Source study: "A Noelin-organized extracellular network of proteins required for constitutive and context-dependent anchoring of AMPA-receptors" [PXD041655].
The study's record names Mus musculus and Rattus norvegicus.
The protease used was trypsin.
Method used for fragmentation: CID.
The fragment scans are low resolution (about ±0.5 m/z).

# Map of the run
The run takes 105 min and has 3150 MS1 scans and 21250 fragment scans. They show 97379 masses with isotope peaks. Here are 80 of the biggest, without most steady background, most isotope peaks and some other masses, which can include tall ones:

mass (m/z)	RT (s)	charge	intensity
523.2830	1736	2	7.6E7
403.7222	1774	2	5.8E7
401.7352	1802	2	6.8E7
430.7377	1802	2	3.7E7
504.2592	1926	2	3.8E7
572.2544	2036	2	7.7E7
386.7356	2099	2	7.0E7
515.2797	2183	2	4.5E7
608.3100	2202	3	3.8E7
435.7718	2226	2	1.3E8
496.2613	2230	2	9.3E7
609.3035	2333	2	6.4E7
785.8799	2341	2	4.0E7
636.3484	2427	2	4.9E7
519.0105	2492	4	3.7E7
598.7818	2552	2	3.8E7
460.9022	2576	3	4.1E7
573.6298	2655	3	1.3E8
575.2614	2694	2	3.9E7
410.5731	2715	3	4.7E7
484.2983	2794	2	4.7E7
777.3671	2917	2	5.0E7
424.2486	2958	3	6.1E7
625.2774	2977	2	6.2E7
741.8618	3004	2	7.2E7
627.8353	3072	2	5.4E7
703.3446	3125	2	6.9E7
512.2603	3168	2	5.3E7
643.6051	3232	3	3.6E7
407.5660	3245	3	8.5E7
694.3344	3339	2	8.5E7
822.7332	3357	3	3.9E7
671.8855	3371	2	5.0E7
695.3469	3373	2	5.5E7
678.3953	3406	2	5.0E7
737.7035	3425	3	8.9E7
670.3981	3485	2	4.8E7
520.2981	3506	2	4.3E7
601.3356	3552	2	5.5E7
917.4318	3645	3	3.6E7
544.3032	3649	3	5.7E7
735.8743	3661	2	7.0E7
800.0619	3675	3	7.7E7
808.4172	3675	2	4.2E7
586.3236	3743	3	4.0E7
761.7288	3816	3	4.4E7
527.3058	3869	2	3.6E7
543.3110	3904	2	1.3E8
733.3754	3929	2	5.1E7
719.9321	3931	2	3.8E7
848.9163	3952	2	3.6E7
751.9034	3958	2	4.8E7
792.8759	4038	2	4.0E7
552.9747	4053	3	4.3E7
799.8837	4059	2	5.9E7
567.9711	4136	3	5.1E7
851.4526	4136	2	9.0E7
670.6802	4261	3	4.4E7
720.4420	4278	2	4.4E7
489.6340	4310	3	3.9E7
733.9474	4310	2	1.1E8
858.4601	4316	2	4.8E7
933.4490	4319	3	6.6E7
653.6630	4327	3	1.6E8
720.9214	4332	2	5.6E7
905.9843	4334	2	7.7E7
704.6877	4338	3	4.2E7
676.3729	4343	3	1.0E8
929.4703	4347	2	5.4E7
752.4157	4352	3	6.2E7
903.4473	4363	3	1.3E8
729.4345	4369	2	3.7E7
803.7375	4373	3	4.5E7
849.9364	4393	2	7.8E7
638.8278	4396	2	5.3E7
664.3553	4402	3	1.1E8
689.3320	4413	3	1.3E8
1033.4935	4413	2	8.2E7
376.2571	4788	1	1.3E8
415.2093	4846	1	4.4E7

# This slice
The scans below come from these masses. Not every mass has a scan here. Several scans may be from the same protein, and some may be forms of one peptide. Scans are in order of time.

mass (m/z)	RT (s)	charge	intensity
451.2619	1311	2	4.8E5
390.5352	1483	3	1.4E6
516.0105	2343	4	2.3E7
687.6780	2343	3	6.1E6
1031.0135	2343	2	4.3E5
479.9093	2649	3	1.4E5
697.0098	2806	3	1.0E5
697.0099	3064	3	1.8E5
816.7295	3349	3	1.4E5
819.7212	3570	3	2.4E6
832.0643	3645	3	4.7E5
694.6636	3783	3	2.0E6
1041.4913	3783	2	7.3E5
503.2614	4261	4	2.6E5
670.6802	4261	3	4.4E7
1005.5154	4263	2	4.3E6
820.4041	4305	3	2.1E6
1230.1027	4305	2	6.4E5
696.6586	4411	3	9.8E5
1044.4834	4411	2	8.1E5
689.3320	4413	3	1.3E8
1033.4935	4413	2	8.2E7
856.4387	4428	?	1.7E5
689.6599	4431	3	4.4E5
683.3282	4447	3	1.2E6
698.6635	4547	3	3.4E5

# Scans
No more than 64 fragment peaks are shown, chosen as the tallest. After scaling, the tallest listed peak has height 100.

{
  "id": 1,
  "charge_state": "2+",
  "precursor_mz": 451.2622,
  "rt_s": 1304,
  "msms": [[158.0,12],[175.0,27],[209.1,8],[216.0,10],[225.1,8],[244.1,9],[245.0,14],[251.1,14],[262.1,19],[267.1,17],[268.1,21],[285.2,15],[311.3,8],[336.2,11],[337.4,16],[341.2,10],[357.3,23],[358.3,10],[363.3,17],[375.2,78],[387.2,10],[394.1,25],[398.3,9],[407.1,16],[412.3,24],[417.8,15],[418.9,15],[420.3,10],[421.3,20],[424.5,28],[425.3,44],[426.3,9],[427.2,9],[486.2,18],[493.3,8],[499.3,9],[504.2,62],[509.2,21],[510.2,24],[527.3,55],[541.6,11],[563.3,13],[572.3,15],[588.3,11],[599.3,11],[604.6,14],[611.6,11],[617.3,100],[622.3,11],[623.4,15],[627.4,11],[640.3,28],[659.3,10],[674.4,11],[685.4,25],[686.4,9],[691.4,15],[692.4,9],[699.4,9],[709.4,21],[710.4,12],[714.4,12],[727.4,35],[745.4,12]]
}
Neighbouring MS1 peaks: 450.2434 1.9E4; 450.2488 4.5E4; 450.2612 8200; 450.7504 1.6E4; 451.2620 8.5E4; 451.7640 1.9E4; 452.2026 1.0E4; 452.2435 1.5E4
Peptide matches:
1) QRIEISR (confidence 0.99)
Peak assignments: [(617.3, "y5"), (375.2, "y3"), (504.2, "y4"), (527.3, "b4"), (727.4, "b6"), (640.3, "b5"), (175.0, "y1"), (510.2, "b4-NH3"), (509.2, "b4-H2O"), (268.1, "b2-NH3"), (709.4, "b6-H2O"), (262.1, "y2"), (486.2, "y4-H2O"), (267.1, "b2-H2O"), (285.2, "b2"), (245.0, "y2-NH3"), (622.3, "b5-H2O"), (599.3, "y5-H2O"), (398.3, "b3")]

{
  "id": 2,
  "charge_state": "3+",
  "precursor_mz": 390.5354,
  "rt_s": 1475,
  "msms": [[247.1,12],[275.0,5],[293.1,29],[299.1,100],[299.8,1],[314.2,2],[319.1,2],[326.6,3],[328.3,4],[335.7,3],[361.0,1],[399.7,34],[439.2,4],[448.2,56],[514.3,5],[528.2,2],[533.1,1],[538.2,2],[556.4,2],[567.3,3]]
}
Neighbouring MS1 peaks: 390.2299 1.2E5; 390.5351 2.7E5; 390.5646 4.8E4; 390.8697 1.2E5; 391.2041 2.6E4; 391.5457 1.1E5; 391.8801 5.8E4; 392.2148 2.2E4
Peptide matches: unknown

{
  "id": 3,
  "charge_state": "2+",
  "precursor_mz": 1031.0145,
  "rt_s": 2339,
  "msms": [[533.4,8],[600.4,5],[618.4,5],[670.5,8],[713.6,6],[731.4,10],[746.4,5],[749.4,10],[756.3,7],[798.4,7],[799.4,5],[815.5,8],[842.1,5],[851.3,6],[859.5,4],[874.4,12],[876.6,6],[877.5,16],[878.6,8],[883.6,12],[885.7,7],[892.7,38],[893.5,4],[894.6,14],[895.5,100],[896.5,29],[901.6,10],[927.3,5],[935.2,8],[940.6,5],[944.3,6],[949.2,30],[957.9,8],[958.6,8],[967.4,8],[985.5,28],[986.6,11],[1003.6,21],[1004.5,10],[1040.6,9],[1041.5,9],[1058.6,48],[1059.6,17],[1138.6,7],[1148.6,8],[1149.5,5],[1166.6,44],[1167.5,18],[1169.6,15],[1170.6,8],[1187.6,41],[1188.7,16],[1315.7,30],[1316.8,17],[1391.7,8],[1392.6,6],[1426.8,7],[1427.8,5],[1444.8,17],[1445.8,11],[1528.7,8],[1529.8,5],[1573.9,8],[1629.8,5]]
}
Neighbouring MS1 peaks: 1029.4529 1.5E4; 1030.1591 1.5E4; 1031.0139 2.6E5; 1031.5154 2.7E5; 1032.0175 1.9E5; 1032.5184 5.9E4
Peptide matches:
1) WSTLEEKEYPGAHTATIK (confidence 0.99)
Peak assignments: [(895.5, "y9"), (1058.6, "y10"), (1166.6, "b9"), (1187.6, "y11"), (1315.7, "y12"), (896.5, "y9 iso1"), (985.5, "b8-H2O"), (1003.6, "b8"), (1167.5, "b9 iso1"), (1059.6, "y10 iso1"), (1316.8, "y12 iso1"), (1444.8, "y13"), (877.5, "y9-H2O"), (1188.7, "y11 iso1"), (1169.6, "y11-H2O"), (894.6, "y16^2"), (874.4, "b7"), (1445.8, "y13 iso1"), (986.6, "b8-H2O iso1"), (901.6, "b16^2"), (1004.5, "b8 iso1"), (1040.6, "y10-H2O"), (1391.7, "b12"), (1148.6, "b9-H2O"), (1528.7, "b13"), (670.5, "y6"), (533.4, "y5"), (1573.9, "y14"), (798.4, "y8"), (1138.6, "a9"), (1426.8, "y13-H2O"), (1392.6, "b12 iso1"), (746.4, "b6"), (1529.8, "b13 iso1"), (1629.8, "b14")]

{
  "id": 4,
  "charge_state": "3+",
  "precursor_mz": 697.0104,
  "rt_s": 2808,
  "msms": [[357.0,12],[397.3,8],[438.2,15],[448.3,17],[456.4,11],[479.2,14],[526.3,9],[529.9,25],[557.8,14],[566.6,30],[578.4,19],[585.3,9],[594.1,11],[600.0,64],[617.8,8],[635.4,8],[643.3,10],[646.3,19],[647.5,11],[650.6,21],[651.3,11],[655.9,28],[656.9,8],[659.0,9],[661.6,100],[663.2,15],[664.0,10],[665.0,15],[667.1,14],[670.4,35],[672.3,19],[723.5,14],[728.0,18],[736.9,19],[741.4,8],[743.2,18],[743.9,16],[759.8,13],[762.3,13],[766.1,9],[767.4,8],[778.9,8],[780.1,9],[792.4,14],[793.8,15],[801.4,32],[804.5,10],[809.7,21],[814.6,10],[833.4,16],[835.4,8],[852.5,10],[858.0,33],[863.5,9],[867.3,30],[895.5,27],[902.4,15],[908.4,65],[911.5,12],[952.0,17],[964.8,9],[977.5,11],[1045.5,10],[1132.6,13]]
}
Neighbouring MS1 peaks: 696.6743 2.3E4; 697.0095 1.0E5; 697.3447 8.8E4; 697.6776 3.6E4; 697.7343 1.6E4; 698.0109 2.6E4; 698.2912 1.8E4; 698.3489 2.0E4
Relative to scan 3, this peptide measures about 27.99 Da heavier. Recurring here: scan 3's y6 and y9. Moved by the same mass, divided by the ion's charge: that scan's b7 to 902.4, y16^2 to 908.4.
Peptide matches:
1) WSTLEEK[Formyl]EYPGAHTATIK (confidence 0.90)
Peak assignments: [(908.4, "y16^2"), (670.4, "y6"), (858.0, "y15^2"), (801.4, "y14^2"), (895.5, "y9"), (529.9, "y10^2"), (736.9, "y13^2"), (646.3, "b10^2"), (672.3, "y12^2"), (448.3, "y9^2"), (952.0, "y17^2"), (902.4, "b7"), (741.4, "y7"), (778.9, "b13^2")]

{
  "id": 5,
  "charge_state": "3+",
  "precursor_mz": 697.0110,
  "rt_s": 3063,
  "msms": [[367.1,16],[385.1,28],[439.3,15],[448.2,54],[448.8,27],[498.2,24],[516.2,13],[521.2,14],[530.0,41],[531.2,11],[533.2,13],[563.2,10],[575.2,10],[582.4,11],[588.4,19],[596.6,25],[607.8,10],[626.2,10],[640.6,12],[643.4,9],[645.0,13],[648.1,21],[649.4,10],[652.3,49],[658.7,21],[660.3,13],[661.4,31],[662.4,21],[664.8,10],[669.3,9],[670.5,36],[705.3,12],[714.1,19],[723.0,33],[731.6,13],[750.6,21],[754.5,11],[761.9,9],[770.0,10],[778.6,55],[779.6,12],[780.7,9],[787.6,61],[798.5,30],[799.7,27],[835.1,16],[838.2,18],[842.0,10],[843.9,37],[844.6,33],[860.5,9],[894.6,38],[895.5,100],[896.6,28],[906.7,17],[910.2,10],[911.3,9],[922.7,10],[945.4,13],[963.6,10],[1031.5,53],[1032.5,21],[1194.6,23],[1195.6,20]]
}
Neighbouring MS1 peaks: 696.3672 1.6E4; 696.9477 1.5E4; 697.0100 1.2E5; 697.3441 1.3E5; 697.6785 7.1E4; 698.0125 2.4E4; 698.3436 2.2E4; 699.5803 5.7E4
The same precursor as scan 4, but 4 min later. A modification may sit on another residue here, which would move the fragments between the two sites. Shared peaks include scan 4's y6, y9, y9^2 and y10^2.
Peptide matches:
1) [Formyl]-WSTLEEKEYPGAHTATIK (confidence 0.60)
2) WS[Formyl]TLEEKEYPGAHTATIK (confidence 0.25)
Peak assignments for the leading candidate: [(895.5, "y9"), (787.6, "y14^2"), (778.6, "y14-H2O^2 or b13^2"), (448.2, "y9^2"), (1031.5, "b8"), (530.0, "y10^2"), (894.6, "y16^2"), (843.9, "y15^2"), (670.5, "y6"), (723.0, "y13^2"), (798.5, "y8"), (896.6, "y9 iso1"), (498.2, "b4-H2O"), (1194.6, "b9"), (1032.5, "b8 iso1"), (658.7, "y12^2"), (1195.6, "b9 iso1"), (439.3, "y9-H2O^2 or y12^3"), (516.2, "b4"), (770.0, "b13-H2O^2")]

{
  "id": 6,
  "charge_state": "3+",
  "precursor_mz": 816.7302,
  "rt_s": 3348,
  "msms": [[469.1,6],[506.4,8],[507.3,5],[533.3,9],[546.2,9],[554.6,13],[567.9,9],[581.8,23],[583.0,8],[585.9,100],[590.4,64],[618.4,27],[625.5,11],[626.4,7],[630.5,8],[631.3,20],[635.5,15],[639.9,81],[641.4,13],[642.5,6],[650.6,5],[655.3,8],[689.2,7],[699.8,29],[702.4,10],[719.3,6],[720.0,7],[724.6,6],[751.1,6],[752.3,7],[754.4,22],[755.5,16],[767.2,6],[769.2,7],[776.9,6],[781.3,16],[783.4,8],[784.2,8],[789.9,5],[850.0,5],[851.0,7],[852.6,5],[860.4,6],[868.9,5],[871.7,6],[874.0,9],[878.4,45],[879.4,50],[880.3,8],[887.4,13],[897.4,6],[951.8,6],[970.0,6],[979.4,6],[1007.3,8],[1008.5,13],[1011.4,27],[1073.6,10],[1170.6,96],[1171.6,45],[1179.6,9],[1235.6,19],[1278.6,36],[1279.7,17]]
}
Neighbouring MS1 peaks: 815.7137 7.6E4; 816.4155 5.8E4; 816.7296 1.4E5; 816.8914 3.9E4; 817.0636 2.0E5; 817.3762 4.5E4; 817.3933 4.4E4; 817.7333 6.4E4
Peptide matches:
1) RGNAGD[Dehydrated]C[Carbamidomethyl]LANPAVPWGQGVEIER (confidence 0.35)
2) other (confidence 0.65)
Peak assignments: [(585.9, "y10^2"), (1170.6, "y10"), (639.9, "b13^2"), (590.4, "b12^2"), (879.4, "b9-H2O"), (1171.6, "y10 iso1"), (1278.6, "b13"), (1011.4, "b10"), (631.3, "b13-NH3^2 or b13-H2O^2"), (1279.7, "b13 iso1"), (781.3, "b15^2"), (635.5, "y11^2"), (554.6, "b11^2"), (887.4, "y8"), (702.4, "y6"), (1073.6, "y9"), (1179.6, "b12"), (874.0, "b17^2"), (546.2, "y4"), (506.4, "b10^2"), (880.3, "b9-H2O iso1"), (897.4, "b9"), (719.3, "y13^2")]

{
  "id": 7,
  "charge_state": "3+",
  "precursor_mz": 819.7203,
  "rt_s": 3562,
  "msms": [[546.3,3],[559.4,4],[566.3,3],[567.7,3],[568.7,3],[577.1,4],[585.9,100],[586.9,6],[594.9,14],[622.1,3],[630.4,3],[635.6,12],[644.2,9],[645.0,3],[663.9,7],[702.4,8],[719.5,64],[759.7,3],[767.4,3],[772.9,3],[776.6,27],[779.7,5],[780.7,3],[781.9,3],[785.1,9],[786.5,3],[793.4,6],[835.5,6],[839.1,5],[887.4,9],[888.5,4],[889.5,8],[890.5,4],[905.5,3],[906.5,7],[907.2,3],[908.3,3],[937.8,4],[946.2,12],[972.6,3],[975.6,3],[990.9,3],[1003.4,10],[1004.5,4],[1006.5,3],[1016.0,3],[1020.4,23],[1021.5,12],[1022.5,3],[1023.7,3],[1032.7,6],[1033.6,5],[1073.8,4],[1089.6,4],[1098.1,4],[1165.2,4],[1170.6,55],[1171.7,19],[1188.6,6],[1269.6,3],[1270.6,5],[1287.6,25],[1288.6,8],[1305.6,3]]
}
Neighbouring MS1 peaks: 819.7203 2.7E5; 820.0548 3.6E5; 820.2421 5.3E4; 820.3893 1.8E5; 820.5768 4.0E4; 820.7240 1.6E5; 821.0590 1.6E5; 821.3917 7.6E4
Peptide matches:
1) RGNAGDC[Trioxidation]LANPAVPWGQGVEIER (confidence 0.80)
2) other (confidence 0.20)
Peak assignments: [(585.9, "y10^2 or b12-H2O^2"), (719.5, "y13^2"), (1170.6, "y10"), (776.6, "y14^2"), (1287.6, "b13"), (1020.4, "b10"), (1171.7, "y10 iso1"), (594.9, "b12^2"), (1021.5, "b10 iso1"), (635.6, "y11^2 or b13-H2O^2"), (1003.4, "b10-NH3"), (644.2, "b13^2"), (887.4, "y8"), (1288.6, "b13 iso1"), (702.4, "y6"), (906.5, "b9"), (1188.6, "b12"), (835.5, "b8"), (559.4, "b11^2"), (1004.5, "b10-NH3 iso1"), (546.3, "y4")]

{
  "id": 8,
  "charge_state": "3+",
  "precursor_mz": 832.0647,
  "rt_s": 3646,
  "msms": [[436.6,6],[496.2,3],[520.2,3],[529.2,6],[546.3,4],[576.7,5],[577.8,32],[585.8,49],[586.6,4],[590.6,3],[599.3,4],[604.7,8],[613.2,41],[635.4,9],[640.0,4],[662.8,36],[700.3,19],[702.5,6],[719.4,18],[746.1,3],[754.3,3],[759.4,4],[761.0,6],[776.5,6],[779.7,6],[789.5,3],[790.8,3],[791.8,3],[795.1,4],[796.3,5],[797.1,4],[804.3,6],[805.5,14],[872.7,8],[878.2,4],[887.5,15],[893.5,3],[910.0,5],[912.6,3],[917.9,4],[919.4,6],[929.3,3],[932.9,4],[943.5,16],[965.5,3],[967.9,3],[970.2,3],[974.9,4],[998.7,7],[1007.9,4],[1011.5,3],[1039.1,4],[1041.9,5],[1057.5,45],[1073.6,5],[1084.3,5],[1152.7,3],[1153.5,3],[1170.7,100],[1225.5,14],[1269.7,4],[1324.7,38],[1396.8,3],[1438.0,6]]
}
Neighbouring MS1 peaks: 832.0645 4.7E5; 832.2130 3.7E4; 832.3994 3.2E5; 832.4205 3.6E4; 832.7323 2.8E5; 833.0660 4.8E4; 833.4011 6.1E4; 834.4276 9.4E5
Peptide matches:
1) [Formyl]-RGNAGDC[Carbamidomethyl]LANPAVPWGQGVEIER (confidence 0.65)
2) other (confidence 0.35)
Peak assignments: [(1170.7, "y10"), (585.8, "y10^2"), (1057.5, "b10"), (613.2, "b12^2"), (1324.7, "b13"), (662.8, "b13^2"), (577.8, "b11^2"), (719.4, "y13^2"), (943.5, "b9"), (887.5, "y8"), (1225.5, "b12"), (635.4, "y11^2"), (872.7, "b8"), (1438.0, "y13"), (776.5, "y14^2"), (1073.6, "y9"), (759.4, "b7"), (599.3, "b6"), (1269.7, "y11"), (546.3, "y4"), (1152.7, "y10-H2O")]

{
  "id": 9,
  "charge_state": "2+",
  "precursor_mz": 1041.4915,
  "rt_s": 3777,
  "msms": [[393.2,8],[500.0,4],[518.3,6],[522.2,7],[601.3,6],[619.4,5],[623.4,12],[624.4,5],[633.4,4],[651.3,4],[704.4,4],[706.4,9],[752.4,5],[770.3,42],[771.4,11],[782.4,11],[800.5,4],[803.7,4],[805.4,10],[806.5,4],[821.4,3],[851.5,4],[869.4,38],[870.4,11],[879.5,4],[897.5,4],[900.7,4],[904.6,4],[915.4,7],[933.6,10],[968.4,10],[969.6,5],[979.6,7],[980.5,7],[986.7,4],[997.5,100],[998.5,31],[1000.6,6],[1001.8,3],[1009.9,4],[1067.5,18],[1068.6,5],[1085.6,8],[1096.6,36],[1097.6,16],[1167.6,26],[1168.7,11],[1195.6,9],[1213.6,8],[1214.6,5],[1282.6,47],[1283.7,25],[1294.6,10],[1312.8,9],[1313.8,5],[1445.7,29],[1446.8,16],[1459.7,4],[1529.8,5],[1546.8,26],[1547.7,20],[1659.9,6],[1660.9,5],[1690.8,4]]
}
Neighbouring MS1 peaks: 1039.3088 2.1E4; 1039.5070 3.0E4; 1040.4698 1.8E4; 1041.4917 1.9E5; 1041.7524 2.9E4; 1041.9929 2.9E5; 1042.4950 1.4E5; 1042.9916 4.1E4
Peptide matches:
1) YTSALTYDAVQVM[Oxidation]TEAFR (confidence 0.99)
Peak assignments: [(997.5, "y8"), (1282.6, "y11"), (770.3, "y6"), (869.4, "y7"), (1096.6, "y9"), (998.5, "y8 iso1"), (1445.7, "y12"), (1167.6, "y10"), (1546.8, "y13"), (1283.7, "y11 iso1"), (1547.7, "y13 iso1"), (1067.5, "b10-H2O"), (1097.6, "y9 iso1"), (1446.8, "y12 iso1"), (623.4, "y5"), (1168.7, "y10 iso1"), (870.4, "y7 iso1"), (771.4, "y6 iso1"), (782.4, "b7-H2O"), (1294.6, "b12-H2O"), (968.4, "b9-H2O"), (1312.8, "b12"), (1195.6, "b11-H2O"), (1085.6, "b10"), (1213.6, "b11"), (393.2, "y3"), (980.5, "y8-NH3"), (522.2, "y4"), (915.4, "b8"), (979.6, "y8-H2O"), (1659.9, "y14"), (518.3, "b5-H2O"), (1313.8, "b12 iso1"), (752.4, "y6-H2O"), (619.4, "b6-H2O"), (969.6, "b9-H2O iso1"), (1214.6, "b11 iso1"), (1068.6, "b10-H2O iso1"), (1660.9, "y14 iso1"), (1529.8, "y13-NH3"), (624.4, "y5 iso1"), (851.5, "y7-H2O"), (897.5, "b8-H2O"), (1459.7, "b13"), (800.5, "b7"), (821.4, "y14-H2O^2")]

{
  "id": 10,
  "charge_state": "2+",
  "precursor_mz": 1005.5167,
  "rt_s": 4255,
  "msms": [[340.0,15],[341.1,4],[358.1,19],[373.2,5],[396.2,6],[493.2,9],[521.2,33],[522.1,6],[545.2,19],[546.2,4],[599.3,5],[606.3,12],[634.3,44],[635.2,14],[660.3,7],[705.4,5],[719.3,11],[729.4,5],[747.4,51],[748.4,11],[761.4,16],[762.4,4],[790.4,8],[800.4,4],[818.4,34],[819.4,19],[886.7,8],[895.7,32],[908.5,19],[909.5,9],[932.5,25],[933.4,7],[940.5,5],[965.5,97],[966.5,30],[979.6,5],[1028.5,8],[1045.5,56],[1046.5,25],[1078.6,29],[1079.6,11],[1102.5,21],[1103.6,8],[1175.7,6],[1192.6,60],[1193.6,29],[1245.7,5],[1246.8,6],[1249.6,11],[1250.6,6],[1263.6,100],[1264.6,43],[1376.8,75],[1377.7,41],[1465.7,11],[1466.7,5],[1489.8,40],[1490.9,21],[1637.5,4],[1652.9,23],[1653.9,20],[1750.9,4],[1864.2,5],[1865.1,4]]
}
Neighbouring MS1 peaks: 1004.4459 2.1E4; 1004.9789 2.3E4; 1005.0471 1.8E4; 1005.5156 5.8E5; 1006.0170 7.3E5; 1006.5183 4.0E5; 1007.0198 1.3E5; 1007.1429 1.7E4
Peptide matches:
1) GYHYIIANLGFTDGDLLK (confidence 0.99)
Peak assignments: [(1263.6, "y12"), (965.5, "y9"), (1376.8, "y13"), (1192.6, "y11"), (1045.5, "b9"), (747.4, "b6"), (634.3, "b5"), (1264.6, "y12 iso1"), (1377.7, "y13 iso1"), (1489.8, "y14"), (818.4, "b7"), (521.2, "b4"), (895.7, "y16^2"), (966.5, "y9 iso1"), (1078.6, "y10"), (1193.6, "y11 iso1"), (932.5, "b8"), (1046.5, "b9 iso1"), (1652.9, "y15"), (1102.5, "b10"), (1490.9, "y14 iso1"), (1653.9, "y15 iso1"), (545.2, "y5"), (908.5, "y8"), (358.1, "b3"), (819.4, "b7 iso1"), (761.4, "y7"), (340.0, "b3-H2O"), (635.2, "b5 iso1"), (606.3, "a5"), (1249.6, "b11"), (1465.7, "b13"), (719.3, "a6"), (748.4, "b6 iso1"), (1079.6, "y10 iso1"), (493.2, "a4"), (909.5, "y8 iso1"), (1103.6, "b10 iso1"), (790.4, "a7"), (1028.5, "b9-NH3"), (933.4, "b8 iso1"), (660.3, "y6"), (1250.6, "b11 iso1"), (522.1, "b4 iso1"), (1175.7, "y11-NH3"), (1245.7, "y12-H2O"), (729.4, "b6-H2O"), (373.2, "y3"), (1466.7, "b13 iso1"), (546.2, "y5 iso1"), (800.4, "b7-H2O"), (762.4, "y7 iso1"), (1750.9, "b16")]

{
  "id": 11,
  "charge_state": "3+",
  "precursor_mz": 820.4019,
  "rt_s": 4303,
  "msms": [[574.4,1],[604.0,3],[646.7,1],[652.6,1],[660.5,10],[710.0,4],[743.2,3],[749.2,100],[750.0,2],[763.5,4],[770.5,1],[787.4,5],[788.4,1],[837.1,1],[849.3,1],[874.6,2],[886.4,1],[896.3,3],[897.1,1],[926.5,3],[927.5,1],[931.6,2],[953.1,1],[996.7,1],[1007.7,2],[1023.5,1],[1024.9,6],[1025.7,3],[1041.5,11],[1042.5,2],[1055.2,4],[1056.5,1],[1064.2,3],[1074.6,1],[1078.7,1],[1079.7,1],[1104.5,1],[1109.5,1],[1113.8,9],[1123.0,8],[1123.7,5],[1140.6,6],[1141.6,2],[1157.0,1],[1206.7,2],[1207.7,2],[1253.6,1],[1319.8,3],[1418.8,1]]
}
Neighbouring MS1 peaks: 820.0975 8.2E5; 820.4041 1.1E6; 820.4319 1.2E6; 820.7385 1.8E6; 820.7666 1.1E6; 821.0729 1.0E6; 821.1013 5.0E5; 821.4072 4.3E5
Peptide matches:
1) IQFGGANVSGFQIVDYDDSLVSK (confidence 0.99)
Peak assignments: [(1041.5, "y9"), (660.5, "b13^2 or a7"), (1113.8, "b21^2"), (1140.6, "y10"), (787.4, "b8"), (1055.2, "b20-H2O^2"), (763.5, "y7"), (710.0, "b14^2"), (604.0, "b12^2"), (926.5, "y8"), (1064.2, "b20^2"), (1319.8, "b13"), (1206.7, "b12"), (1042.5, "y9 iso1"), (1207.7, "b12 iso1"), (1141.6, "y10 iso1"), (788.4, "b8 iso1"), (1418.8, "b14"), (927.5, "y8 iso1")]

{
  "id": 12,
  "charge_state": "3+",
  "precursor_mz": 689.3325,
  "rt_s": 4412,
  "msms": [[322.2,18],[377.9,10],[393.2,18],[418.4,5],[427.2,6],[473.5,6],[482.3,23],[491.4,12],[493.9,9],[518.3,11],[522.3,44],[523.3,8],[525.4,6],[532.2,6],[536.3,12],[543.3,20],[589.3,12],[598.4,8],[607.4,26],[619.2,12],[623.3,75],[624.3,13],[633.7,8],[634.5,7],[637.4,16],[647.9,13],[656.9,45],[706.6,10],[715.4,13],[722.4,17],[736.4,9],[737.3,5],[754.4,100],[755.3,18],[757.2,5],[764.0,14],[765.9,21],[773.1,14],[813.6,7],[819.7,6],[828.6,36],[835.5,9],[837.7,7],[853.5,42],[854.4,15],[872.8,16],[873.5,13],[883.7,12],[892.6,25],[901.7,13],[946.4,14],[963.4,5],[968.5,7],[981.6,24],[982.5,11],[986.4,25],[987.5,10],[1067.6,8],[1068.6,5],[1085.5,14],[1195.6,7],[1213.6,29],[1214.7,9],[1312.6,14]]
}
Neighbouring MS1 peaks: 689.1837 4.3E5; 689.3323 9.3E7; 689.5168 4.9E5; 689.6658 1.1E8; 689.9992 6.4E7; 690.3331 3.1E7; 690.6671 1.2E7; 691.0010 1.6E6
Compared with scan 9, this peptide measures about 15.99 Da lighter. The peaks in common include scan 9's b10, b11, b12, y3, y4 and y5. Shifted by that mass: that scan's y6 to 754.4, y7 to 853.5, y8 to 981.6.
Peptide matches:
1) YTSALTYDAVQVMTEAFR (confidence 0.99)
Peak assignments: [(754.4, "y6"), (623.3, "y5"), (656.9, "b12^2"), (522.3, "y4"), (853.5, "y7"), (828.6, "b15-H2O^2"), (1213.6, "b11"), (607.4, "b11^2"), (986.4, "b9"), (892.6, "y16-H2O^2"), (981.6, "y8"), (765.9, "y13^2"), (543.3, "b10^2"), (393.2, "y3"), (322.2, "y2"), (755.3, "y6 iso1"), (722.4, "b13^2"), (872.8, "b16^2"), (637.4, "b6"), (854.4, "y7 iso1"), (1312.6, "b12"), (764.0, "b14-H2O^2"), (946.4, "b17^2"), (773.1, "b14^2"), (1085.5, "b10"), (901.7, "y16^2"), (624.3, "y5 iso1"), (715.4, "y12^2"), (647.9, "b12-H2O^2"), (491.4, "y8^2"), (536.3, "b5"), (619.2, "b6-H2O"), (518.3, "b5-H2O"), (982.5, "y8 iso1"), (987.5, "b9 iso1"), (377.9, "y6^2"), (1214.7, "b11 iso1"), (736.4, "y6-H2O"), (493.9, "b9^2"), (835.5, "y7-H2O"), (633.7, "y11^2"), (1067.6, "b10-H2O"), (523.3, "y4 iso1"), (598.4, "b11-H2O^2"), (968.5, "b9-H2O"), (837.7, "b15^2"), (1195.6, "b11-H2O"), (813.6, "y14-H2O^2"), (427.2, "y7^2"), (963.4, "y8-H2O"), (1068.6, "b10-H2O iso1")]

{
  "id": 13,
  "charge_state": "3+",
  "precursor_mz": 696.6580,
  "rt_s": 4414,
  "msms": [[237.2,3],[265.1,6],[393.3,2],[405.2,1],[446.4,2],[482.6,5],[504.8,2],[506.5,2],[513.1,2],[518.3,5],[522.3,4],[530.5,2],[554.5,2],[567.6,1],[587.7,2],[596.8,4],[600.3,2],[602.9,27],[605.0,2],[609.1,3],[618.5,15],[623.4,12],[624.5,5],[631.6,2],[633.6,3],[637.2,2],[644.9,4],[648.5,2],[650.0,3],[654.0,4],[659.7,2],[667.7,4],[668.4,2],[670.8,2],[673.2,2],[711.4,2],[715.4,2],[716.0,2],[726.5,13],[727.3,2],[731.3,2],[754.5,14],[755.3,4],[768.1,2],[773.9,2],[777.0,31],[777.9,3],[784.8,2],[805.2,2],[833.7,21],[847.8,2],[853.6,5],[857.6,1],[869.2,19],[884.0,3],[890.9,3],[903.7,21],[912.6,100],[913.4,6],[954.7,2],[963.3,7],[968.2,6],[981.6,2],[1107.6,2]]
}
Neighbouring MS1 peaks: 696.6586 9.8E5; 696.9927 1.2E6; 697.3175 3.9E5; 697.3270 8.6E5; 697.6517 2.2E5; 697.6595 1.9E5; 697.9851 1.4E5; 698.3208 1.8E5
Relative to scan 12, the neutral mass is about 21.98 Da heavier. Recurring here: scan 12's y4, y5, y6, y7 and y8. Moved by the same mass, divided by the ion's charge: scan 12's b11^2 to 618.5, b16^2 to 884.0, y11^2 to 644.9, y12^2 to 726.5, y13^2 to 777.0.
Peptide matches:
1) YTSALTYDAVQVMTEAFR, carrying a sodium ion in place of a proton (+21.982 Da) at an undetermined site (confidence 0.90)
Peak assignments: [(912.6, "y16^2"), (777.0, "y13^2"), (833.7, "y14^2"), (903.7, "y16-H2O^2"), (869.2, "y15^2"), (618.5, "b11^2"), (754.5, "y6"), (726.5, "y12^2"), (623.4, "y5"), (265.1, "b2"), (853.6, "y7"), (518.3, "b5-H2O"), (624.5, "y5 iso1"), (755.3, "y6 iso1"), (522.3, "y4"), (644.9, "y11^2"), (884.0, "b16^2"), (237.2, "a2"), (981.6, "y8")]

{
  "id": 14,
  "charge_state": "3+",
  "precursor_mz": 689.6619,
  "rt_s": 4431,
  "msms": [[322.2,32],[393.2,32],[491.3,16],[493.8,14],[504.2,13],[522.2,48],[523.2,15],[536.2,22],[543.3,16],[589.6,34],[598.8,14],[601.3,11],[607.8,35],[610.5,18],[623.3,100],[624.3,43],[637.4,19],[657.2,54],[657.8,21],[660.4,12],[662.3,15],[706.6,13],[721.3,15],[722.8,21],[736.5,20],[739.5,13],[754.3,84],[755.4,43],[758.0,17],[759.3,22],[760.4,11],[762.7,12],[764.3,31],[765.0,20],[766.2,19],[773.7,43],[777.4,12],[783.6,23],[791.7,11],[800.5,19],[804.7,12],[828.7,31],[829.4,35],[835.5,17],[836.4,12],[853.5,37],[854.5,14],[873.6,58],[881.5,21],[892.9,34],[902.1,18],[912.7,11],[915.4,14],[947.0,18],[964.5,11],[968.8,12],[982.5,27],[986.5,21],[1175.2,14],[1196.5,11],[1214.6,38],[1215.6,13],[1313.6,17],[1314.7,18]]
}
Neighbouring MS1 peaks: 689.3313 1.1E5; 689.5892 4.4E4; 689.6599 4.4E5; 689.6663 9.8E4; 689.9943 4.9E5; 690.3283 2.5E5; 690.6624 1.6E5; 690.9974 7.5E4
Against scan 12, the neutral mass is about 0.99 Da heavier. The peaks in common include scan 12's b13^2, y2, y3, y4, y5, y6, y7 and y16^2.
Peptide matches:
1) YTSALTYDAVQ[Deamidated]VMTEAFR (confidence 0.99)
Peak assignments: [(623.3, "y5"), (754.3, "y6"), (873.6, "b16^2"), (657.2, "b12^2"), (522.2, "y4"), (773.7, "b14^2"), (624.3, "y5 iso1"), (755.4, "y6 iso1"), (1214.6, "b11"), (853.5, "y7"), (607.8, "b11^2"), (393.2, "y3"), (322.2, "y2"), (764.3, "b14-H2O^2"), (982.5, "y8"), (536.2, "b5"), (986.5, "b9"), (722.8, "b13^2"), (800.5, "b7"), (637.4, "b6"), (902.1, "y16^2"), (947.0, "b17^2"), (1314.7, "b12 iso1"), (1313.6, "b12"), (543.3, "b10^2"), (523.2, "y4 iso1"), (493.8, "b9^2"), (915.4, "b8"), (598.8, "b11-H2O^2"), (854.5, "y7 iso1"), (1215.6, "b11 iso1"), (504.2, "y4-H2O"), (1196.5, "b11-H2O"), (964.5, "y8-H2O")]

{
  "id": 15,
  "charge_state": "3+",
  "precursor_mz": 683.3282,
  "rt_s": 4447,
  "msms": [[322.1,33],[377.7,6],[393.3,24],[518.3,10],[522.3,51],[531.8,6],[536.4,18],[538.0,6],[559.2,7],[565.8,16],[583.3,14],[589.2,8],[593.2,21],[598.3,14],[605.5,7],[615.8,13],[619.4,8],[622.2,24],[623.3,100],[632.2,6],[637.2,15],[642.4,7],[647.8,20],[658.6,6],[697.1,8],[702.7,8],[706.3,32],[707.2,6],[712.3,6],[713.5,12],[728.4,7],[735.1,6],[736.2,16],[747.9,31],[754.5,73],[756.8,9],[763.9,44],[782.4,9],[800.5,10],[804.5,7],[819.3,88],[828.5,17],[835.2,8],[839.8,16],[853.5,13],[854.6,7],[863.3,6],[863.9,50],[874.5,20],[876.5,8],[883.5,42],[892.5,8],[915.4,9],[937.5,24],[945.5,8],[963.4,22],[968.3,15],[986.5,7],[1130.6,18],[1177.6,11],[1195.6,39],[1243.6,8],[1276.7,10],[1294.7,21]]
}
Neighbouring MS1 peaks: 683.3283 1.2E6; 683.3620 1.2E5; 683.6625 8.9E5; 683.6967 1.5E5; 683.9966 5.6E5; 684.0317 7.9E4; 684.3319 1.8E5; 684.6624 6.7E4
Peptide matches: no peptide assigned

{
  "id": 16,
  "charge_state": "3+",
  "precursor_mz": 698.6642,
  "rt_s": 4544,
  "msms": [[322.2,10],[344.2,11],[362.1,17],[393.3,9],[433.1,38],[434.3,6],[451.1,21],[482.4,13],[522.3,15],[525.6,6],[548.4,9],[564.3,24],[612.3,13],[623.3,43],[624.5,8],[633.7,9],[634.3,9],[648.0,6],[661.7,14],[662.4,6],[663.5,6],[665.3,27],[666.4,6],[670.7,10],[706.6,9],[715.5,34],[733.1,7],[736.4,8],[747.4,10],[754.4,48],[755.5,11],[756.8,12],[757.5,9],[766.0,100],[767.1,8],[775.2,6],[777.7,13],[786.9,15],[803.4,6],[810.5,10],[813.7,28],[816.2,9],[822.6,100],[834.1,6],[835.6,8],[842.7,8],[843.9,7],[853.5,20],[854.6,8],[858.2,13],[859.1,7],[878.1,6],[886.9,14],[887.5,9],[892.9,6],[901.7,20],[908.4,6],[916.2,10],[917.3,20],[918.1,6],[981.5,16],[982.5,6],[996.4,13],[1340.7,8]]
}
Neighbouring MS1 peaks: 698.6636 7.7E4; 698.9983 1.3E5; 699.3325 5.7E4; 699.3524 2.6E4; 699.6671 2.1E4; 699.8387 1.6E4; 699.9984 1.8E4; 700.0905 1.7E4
Peptide matches:
1) [Formyl]-YTSALTYDAVQVMTEAFR (confidence 0.50)
2) YT[Formyl]SALTYDAVQVMTEAFR (confidence 0.20)
3) YTS[Formyl]ALTYDAVQVMTEAFR (confidence 0.20)
Peak assignments for the leading candidate: [(766.0, "y13^2"), (822.6, "y14^2"), (754.4, "y6"), (623.3, "y5"), (433.1, "b4-H2O"), (715.5, "y12^2"), (813.7, "y14-H2O^2"), (665.3, "b6"), (564.3, "b5"), (451.1, "b4"), (853.5, "y7"), (901.7, "y16^2"), (362.1, "b3-H2O"), (981.5, "y8"), (786.9, "b14^2"), (522.3, "y4"), (886.9, "b16^2"), (858.2, "y15^2"), (612.3, "b11-H2O^2"), (996.4, "b9-H2O"), (755.5, "y6 iso1"), (322.2, "y2"), (670.7, "b12^2"), (393.3, "y3"), (706.6, "y12-H2O^2"), (548.4, "b10-H2O^2"), (1340.7, "b12"), (854.6, "y7 iso1"), (666.4, "b6 iso1"), (982.5, "y8 iso1"), (878.1, "b16-H2O^2"), (434.3, "b4-H2O iso1")]

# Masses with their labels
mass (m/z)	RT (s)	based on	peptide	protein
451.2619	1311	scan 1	QRIEISR	Gria2
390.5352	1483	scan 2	not assigned	-
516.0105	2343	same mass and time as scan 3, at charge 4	WSTLEEKEYPGAHTATIK	Gria2
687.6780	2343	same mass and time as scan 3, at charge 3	WSTLEEKEYPGAHTATIK	Gria2
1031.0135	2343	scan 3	WSTLEEKEYPGAHTATIK	Gria2
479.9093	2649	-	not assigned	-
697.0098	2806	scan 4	WSTLEEK[Formyl]EYPGAHTATIK	Gria2
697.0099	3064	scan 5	[Formyl]-WSTLEEKEYPGAHTATIK (site uncertain)	Gria2
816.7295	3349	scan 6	RGNAGD[Dehydrated]C[Carbamidomethyl]LANPAVPWGQGVEIER (only a guess)	Gria2, if the peptide is right
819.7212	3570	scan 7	RGNAGDC[Trioxidation]LANPAVPWGQGVEIER (uncertain)	Gria2, if the peptide is right
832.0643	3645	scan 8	[Formyl]-RGNAGDC[Carbamidomethyl]LANPAVPWGQGVEIER (uncertain)	Gria2, if the peptide is right
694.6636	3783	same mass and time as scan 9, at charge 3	YTSALTYDAVQVM[Oxidation]TEAFR	Gria2
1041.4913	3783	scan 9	YTSALTYDAVQVM[Oxidation]TEAFR	Gria2
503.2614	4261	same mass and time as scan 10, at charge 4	GYHYIIANLGFTDGDLLK	Gria2
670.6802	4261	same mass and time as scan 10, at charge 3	GYHYIIANLGFTDGDLLK	Gria2
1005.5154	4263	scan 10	GYHYIIANLGFTDGDLLK	Gria2
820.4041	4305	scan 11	IQFGGANVSGFQIVDYDDSLVSK	Gria2
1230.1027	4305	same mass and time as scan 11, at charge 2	IQFGGANVSGFQIVDYDDSLVSK	Gria2
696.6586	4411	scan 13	YTSALTYDAVQVMTEAFR, carrying a sodium ion in place of a proton (+21.982 Da) at an undetermined site	Gria2
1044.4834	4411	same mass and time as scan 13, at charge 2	YTSALTYDAVQVMTEAFR with a sodium ion in place of a proton (+21.982 Da) (unlocalised)	Gria2
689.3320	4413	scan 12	YTSALTYDAVQVMTEAFR	Gria2
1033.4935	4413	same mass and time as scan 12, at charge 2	YTSALTYDAVQVMTEAFR	Gria2
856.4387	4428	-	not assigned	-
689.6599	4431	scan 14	YTSALTYDAVQ[Deamidated]VMTEAFR	Gria2
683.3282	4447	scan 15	not assigned	-
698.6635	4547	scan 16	[Formyl]-YTSALTYDAVQVMTEAFR (site uncertain)	Gria2

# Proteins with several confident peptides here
- Scans 1, 3, 4, 5, 9, 10, 11, 12, 13, 14 and 16: 5 peptides of Glutamate receptor 2 (Gria2, P23819). These scans cover residues 232-272, 277-312 and 317-323 of its 883 residues. Scans 6, 7 and 8 may belong here too.